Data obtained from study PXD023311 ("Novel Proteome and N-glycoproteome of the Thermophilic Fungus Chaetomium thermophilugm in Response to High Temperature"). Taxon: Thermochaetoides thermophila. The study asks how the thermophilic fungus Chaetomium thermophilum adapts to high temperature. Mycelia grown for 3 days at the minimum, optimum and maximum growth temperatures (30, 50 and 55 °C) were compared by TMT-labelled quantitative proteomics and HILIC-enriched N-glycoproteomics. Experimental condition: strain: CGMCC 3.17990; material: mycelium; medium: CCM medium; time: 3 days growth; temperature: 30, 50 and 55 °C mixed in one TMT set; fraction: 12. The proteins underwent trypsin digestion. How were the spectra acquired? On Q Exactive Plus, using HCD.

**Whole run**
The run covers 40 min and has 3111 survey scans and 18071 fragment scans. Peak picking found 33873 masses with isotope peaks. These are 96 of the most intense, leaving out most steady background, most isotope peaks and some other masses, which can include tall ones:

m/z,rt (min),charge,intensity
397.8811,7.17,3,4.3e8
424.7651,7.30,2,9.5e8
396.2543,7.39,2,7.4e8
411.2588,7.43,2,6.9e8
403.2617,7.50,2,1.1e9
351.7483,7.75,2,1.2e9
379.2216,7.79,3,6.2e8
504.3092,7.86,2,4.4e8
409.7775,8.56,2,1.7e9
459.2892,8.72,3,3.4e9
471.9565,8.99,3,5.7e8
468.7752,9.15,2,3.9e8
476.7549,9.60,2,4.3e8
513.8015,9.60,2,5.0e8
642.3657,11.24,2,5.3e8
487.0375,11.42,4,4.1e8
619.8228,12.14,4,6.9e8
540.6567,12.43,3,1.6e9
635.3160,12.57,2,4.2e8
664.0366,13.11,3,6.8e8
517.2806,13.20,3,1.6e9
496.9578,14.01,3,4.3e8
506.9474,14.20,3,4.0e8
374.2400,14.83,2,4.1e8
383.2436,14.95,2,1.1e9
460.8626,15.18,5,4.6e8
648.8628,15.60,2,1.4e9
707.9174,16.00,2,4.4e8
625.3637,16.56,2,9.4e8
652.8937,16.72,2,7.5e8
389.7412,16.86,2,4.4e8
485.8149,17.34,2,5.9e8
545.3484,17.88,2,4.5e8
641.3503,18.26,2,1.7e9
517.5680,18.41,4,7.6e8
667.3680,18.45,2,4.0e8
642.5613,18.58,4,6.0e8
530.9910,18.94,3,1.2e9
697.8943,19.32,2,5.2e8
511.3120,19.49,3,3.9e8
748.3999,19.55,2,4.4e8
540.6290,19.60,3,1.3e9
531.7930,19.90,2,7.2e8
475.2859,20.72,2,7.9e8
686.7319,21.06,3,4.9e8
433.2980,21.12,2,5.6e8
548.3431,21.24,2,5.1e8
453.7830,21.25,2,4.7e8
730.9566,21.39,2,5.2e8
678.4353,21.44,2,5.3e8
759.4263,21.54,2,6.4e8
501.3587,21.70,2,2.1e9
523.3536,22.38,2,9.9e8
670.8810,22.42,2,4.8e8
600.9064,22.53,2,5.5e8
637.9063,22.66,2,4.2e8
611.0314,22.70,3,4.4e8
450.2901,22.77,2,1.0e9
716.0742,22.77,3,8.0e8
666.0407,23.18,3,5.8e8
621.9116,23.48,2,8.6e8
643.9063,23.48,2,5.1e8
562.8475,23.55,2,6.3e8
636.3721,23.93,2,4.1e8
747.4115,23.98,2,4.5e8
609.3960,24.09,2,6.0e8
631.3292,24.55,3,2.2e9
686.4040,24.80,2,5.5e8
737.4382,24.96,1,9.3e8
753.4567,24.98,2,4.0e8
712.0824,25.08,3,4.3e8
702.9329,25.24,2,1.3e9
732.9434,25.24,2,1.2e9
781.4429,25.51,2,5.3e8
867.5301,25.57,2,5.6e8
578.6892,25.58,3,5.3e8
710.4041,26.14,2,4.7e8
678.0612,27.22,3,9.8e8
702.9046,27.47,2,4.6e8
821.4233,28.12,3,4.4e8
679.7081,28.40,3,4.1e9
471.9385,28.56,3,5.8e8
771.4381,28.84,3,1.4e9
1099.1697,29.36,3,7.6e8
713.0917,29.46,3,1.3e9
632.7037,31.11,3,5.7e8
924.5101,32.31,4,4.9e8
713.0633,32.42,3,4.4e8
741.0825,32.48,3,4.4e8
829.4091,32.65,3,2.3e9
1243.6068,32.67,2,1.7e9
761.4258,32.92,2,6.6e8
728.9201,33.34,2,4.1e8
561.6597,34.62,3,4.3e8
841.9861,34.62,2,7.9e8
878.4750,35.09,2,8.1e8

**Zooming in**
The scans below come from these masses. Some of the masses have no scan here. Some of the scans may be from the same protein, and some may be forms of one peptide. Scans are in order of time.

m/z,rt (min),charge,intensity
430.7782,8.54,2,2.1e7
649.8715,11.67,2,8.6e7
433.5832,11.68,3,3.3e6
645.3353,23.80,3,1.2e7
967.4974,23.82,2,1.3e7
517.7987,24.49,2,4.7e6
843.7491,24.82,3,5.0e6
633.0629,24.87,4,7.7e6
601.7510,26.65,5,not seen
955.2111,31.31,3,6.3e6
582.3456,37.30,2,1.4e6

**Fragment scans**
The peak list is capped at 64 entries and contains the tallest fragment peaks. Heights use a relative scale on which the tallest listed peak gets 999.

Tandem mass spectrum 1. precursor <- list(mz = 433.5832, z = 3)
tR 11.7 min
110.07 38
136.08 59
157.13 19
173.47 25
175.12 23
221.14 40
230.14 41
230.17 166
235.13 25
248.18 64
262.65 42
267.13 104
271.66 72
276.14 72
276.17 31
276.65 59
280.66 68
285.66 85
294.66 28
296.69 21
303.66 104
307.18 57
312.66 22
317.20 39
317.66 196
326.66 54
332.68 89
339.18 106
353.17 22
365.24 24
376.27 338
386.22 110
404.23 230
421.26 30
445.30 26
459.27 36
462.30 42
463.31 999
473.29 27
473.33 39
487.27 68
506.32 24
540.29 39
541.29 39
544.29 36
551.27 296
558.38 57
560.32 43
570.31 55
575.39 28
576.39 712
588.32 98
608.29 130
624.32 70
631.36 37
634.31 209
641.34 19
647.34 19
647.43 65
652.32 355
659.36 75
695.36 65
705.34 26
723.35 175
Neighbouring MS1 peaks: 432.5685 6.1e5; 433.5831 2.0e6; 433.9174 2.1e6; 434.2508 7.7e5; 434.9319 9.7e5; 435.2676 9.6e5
Candidate peptides:
1) [+229.1629]-SSM[+15.9949]TALSK[+229.1629] (very strong)
Protein: Elongation factor 2 (CTHT_0033570, G0S5T7, Chaetomium thermophilum)
Ions assigned:
y1 +K[+229.1629]	376.27
y2 +S	463.31
y3 +L	576.39
y4 +A	647.43
b1 +[+229.1629]-S	317.20
b2 +S	404.23
b3 +M[+15.9949]	551.27
b4 +T	652.32
b5 +A	723.35
y2-H2O	445.30
y3-H2O	558.38
b2-H2O	386.22
b3-CH4SO	487.27
b4-CH4SO	588.32
b4-H2O	634.31
b5-CH4SO	659.36
b5-H2O	705.34
a4	624.32
a5	695.36
tag ion	230.17

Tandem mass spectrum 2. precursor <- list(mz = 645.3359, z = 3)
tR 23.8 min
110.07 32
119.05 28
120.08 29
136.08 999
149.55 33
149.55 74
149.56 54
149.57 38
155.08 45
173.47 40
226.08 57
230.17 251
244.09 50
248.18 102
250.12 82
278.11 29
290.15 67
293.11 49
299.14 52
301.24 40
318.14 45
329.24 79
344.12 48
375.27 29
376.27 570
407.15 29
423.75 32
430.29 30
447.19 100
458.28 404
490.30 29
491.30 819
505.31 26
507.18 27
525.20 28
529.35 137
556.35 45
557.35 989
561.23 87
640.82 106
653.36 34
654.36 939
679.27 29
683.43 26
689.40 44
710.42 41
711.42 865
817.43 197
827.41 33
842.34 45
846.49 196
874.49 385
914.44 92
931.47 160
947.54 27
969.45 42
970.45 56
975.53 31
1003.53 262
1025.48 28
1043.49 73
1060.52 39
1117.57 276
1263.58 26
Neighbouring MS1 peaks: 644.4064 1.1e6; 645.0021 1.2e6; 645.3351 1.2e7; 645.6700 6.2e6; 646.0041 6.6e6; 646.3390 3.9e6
Candidate peptides:
1) [+229.1629]-VEVPGYENYYDK[+229.1629] (very strong)
Protein: Elongation factor 2 (CTHT_0033570, G0S5T7, Chaetomium thermophilum)
Ions assigned:
y1 +K[+229.1629]	376.27
y2 +D	491.30
y3 +Y	654.36
y4 +Y	817.43
y5 +N	931.47
y6 +E	1060.52
b1 +[+229.1629]-V	329.24
b2 +E	458.28
b3 +V	557.35
b5 +PG	711.42
b6 +Y	874.49
b7 +E	1003.53
b8 +N	1117.57
y5-NH3	914.44
y6-NH3	1043.49
y8-NH3	1263.58
a1	301.24
a2	430.29
a3	529.35
a5	683.43
a6	846.49
a7	975.53
internal PG	155.08
internal EN-H2O	226.08
internal EN	244.09
internal NY-CO	250.12
internal NY	278.11
internal YE	293.11
internal PGY	318.14
internal YEN	407.15
internal PGYE	447.19
internal PGYEN	561.23
imm(Y)	136.08
tag ion	230.17

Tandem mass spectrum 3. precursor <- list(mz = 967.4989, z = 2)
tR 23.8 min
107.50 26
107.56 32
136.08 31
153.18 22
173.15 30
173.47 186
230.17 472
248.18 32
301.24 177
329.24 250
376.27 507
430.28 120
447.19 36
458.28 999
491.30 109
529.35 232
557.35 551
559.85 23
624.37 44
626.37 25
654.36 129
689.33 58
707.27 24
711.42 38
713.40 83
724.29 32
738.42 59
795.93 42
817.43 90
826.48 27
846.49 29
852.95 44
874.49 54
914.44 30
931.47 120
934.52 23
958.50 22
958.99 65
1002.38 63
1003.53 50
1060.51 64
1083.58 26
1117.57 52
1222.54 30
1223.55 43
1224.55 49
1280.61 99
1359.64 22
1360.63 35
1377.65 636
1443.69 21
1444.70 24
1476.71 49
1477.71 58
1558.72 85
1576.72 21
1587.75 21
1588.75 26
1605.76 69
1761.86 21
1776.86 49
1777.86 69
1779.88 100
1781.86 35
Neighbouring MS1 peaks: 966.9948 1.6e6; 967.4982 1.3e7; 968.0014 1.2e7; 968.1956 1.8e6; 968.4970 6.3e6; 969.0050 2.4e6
The same neutral mass as scan 2, in a different charge state and at about the same time. The peaks in common include scan 2's b7, b8, y1, y2, y3, y4, y5 and y6.
Candidate peptides:
1) [+229.1629]-VEVPGYENYYDK[+229.1629] (very strong)
Protein: Elongation factor 2 (CTHT_0033570, G0S5T7, Chaetomium thermophilum)
Ions assigned:
y1 +K[+229.1629]	376.27
y2 +D	491.30
y3 +Y	654.36
y4 +Y	817.43
y5 +N	931.47
y6 +E	1060.51
y8 +GY	1280.61
y9 +P	1377.65
y9++	689.33
y10 +V	1476.71
y11 +E	1605.76
b1 +[+229.1629]-V	329.24
b2 +E	458.28
b3 +V	557.35
b5 +PG	711.42
b6 +Y	874.49
b7 +E	1003.53
b8 +N	1117.57
b10 +YY	1443.69
b11 +D	1558.72
y5-NH3	914.44
y9-H2O	1359.64
y9-NH3	1360.63
y11-H2O	1587.75
a1	301.24
a2	430.28
a3	529.35
a6	846.49
precursor-H2O++	958.50
precursor-NH3++	958.99
internal PGYE	447.19
internal PGYENY	724.29
imm(Y)	136.08
tag ion	230.17
b10 iso1	1444.70
y10 iso1	1477.71
y11-H2O iso1	1588.75

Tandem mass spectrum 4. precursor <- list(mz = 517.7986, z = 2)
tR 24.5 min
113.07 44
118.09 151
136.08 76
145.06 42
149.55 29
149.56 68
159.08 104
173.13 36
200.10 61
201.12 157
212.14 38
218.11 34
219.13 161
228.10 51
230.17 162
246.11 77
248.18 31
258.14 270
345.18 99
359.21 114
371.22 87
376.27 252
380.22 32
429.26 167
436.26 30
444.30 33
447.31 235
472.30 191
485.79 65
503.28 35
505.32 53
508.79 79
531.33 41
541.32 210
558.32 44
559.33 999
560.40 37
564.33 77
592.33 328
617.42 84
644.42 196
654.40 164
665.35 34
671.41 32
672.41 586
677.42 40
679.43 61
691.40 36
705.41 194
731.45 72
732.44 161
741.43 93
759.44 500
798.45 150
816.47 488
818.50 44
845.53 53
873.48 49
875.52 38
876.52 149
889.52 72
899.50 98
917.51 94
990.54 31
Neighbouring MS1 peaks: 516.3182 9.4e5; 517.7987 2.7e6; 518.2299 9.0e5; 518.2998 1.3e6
Candidate peptides:
1) [+229.1629]-ELSISGTV (very strong)
Protein: BAR domain-containing protein (CTHT_0069000, G0SH76, Chaetomium thermophilum)
Ions assigned:
y1 +V	118.09
y2 +T	219.13
b1 +[+229.1629]-E	359.21
b2 +L	472.30
b3 +S	559.33
b4 +I	672.41
b5 +S	759.44
b6 +G	816.47
b7 +T	917.51
y2-H2O	201.12
y3-H2O	258.14
y4-H2O	345.18
b3-H2O	541.32
b4-H2O	654.40
b5-H2O	741.43
b6-H2O	798.45
b7-H2O	899.50
a2	444.30
a3	531.33
a4	644.42
a5	731.45
a7	889.52
precursor-H2O++	508.79
internal SG	145.06
internal GT	159.08
internal SGT-H2O	228.10
internal SGT	246.11
tag ion	230.17

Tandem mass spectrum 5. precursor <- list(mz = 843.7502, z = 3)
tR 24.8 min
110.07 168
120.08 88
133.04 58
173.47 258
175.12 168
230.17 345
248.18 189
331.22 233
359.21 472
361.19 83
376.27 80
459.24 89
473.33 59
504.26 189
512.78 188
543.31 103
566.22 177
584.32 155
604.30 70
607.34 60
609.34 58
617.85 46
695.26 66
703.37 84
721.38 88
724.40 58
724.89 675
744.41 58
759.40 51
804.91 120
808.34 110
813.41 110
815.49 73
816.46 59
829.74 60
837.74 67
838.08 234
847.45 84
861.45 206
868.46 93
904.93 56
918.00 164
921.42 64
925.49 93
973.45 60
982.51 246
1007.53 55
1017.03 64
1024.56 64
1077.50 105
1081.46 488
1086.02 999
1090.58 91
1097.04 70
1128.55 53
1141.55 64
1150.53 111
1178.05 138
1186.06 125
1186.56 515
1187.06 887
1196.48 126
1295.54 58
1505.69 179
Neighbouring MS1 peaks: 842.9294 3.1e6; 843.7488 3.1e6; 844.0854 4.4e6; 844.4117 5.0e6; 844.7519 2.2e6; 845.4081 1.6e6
Candidate peptides:
1) [+229.1629]-EPQHFRPLVDC[+57.0215]LLEC[+57.0215]C[+57.0215]AR (very strong)
Protein: Putative mRNA transport regulator (Mtr10) protein (CTHT_0038270, G0S8J1, Chaetomium thermophilum)
Ions assigned:
y1 +R	175.12
y4 +C[+57.0215]C[+57.0215]A	566.22
y5 +E	695.26
y6 +L	808.34
y7 +L	921.42
y8 +C[+57.0215]	1081.46
y9 +D	1196.48
y10 +V	1295.54
y12 +PL	1505.69
y14++ +FR	904.93
y15++ +H	973.45
y17++ +PQ	1086.02
b1 +[+229.1629]-E	359.21
b3 +PQ	584.32
b4 +H	721.38
b4++	361.19
b5 +F	868.46
b6 +R	1024.56
b6++	512.78
b8++ +PL	617.85
b10++ +VD	724.89
b11++ +C[+57.0215]	804.91
b12++ +L	861.45
b13++ +L	918.00
b14++ +E	982.51
b17++ +C[+57.0215]C[+57.0215]A	1178.05
y17-NH3++	1077.50
b4-H2O	703.37
b6-NH3	1007.53
b6-NH3++	504.26
b8-NH3++	609.34
a1	331.22
precursor-H2O+++	837.74
precursor-NH3+++	838.08
imm(H)	110.07
imm(F)	120.08
imm(C(cam))	133.04
tag ion	230.17

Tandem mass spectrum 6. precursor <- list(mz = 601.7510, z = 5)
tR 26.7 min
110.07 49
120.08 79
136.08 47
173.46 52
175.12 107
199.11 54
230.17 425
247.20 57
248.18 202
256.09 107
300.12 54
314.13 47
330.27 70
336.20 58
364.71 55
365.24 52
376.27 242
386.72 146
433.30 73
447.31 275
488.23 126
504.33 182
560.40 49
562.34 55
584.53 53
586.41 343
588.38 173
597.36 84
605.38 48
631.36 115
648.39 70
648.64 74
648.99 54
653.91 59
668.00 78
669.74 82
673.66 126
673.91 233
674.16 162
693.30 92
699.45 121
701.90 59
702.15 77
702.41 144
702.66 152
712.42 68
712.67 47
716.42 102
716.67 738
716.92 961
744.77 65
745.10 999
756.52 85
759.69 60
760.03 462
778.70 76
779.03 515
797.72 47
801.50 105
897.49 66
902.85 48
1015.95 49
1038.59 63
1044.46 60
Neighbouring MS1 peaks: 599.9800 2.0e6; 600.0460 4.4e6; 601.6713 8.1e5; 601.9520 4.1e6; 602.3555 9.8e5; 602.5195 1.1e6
Candidate peptides: unknown

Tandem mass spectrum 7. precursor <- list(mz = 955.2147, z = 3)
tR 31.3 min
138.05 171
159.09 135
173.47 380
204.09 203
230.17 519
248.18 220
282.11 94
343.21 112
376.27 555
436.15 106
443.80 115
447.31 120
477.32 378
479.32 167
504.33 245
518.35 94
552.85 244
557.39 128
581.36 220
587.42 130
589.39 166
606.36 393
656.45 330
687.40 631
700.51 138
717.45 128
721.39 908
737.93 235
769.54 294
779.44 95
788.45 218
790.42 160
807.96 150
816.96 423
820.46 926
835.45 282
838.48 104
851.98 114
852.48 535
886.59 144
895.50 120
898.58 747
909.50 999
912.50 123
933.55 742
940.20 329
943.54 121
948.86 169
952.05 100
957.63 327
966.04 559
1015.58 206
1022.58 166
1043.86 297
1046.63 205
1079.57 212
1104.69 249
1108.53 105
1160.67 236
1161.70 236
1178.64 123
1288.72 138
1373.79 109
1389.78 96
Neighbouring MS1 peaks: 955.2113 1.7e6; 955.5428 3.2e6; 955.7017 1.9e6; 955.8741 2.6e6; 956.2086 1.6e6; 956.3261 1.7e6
Candidate peptides:
1) [+229.1629]-K[+229.1629]IWAFGPDTTGANLLVDQ[+0.9840]TK[+229.1629] (strong)
Protein: Elongation factor 2 (CTHT_0033570, G0S5T7, Chaetomium thermophilum)
Ions assigned:
y1 +K[+229.1629]	376.27
y2 +T	477.32
y3 +Q[+0.9840]	606.36
y4 +D	721.39
y5 +V	820.46
y6 +L	933.55
y7 +L	1046.63
y8 +N	1160.67
y10 +GA	1288.72
y11 +T	1389.78
b1 +[+229.1629]-K[+229.1629]	587.42
b2 +I	700.51
b3 +W	886.59
b3++	443.80
b4 +A	957.63
b4++	479.32
b5 +F	1104.69
b5++	552.85
b6++ +G	581.36
b8 +PD	1373.79
b8++	687.40
b9++ +T	737.93
b10++ +T	788.45
b11++ +G	816.96
b12++ +A	852.48
b13++ +N	909.50
b14++ +L	966.04
b15++ +L	1022.58
b10-H2O++	779.44
b11-H2O++	807.96
imm(W)	159.09
tag ion	230.17

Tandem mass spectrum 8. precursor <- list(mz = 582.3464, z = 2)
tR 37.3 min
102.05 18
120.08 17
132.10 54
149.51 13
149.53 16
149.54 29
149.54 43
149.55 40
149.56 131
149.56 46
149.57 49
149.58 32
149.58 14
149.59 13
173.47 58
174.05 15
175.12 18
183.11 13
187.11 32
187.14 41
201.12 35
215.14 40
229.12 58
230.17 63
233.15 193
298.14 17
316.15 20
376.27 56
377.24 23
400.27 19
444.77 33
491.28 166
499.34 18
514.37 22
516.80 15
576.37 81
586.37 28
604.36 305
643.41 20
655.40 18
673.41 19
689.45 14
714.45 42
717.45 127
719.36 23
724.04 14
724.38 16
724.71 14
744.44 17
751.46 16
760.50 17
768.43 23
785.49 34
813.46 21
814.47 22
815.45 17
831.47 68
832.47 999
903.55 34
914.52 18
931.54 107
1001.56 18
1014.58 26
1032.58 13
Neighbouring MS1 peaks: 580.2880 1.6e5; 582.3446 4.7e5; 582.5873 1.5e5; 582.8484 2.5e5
Candidate peptides:
1) [+229.1629]-FNILDVTL (very strong)
Protein: Elongation factor 2 (CTHT_0033570, G0S5T7, Chaetomium thermophilum)
Ions assigned:
y1 +L	132.10
y2 +T	233.15
y6	673.41
b1 +[+229.1629]-F	377.24
b2 +N	491.28
b3 +I	604.36
b4 +L	717.45
b5 +D	832.47
b6 +V	931.54
b7 +T	1032.58
y2-H2O	215.14
y6-H2O	655.40
b5-H2O	814.47
b5-NH3	815.45
b7-H2O	1014.58
a3	576.37
a4	689.45
a6	903.55
internal VT-H2O	183.11
internal VT	201.12
internal LD	229.12
internal DVT-H2O	298.14
internal DVT	316.15
imm(F)	120.08
tag ion	230.17

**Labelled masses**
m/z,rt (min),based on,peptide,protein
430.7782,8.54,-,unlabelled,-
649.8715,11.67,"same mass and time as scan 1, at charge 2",[+229.1629]-SSM[+15.9949]TALSK[+229.1629],Elongation factor 2 (G0S5T7)
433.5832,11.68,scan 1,[+229.1629]-SSM[+15.9949]TALSK[+229.1629],Elongation factor 2 (G0S5T7)
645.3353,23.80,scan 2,[+229.1629]-VEVPGYENYYDK[+229.1629],Elongation factor 2 (G0S5T7)
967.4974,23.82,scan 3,[+229.1629]-VEVPGYENYYDK[+229.1629],Elongation factor 2 (G0S5T7)
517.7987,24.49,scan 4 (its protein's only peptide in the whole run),[+229.1629]-ELSISGTV,BAR domain-containing protein (G0SH76) (rests on one peptide)
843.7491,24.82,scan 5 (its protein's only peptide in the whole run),[+229.1629]-EPQHFRPLVDC[+57.0215]LLEC[+57.0215]C[+57.0215]AR,Putative mRNA transport regulator (Mtr10) protein (G0S8J1) (rests on one peptide)
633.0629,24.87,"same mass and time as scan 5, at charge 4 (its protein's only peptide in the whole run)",[+229.1629]-EPQHFRPLVDC[+57.0215]LLEC[+57.0215]C[+57.0215]AR,Putative mRNA transport regulator (Mtr10) protein (G0S8J1) (rests on one peptide)
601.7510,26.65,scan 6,unlabelled,-
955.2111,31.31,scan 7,[+229.1629]-K[+229.1629]IWAFGPDTTGANLLVDQ[+0.9840]TK[+229.1629],Elongation factor 2 (G0S5T7)
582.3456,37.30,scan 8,[+229.1629]-FNILDVTL,Elongation factor 2 (G0S5T7)

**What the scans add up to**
- Scans 1, 2, 3, 7 and 8: 4 peptides of Elongation factor 2 (CTHT_0033570, G0S5T7, Chaetomium thermophilum). These scans cover residues 573-580, 634-653, 688-695 and 833-844 of its 845 residues.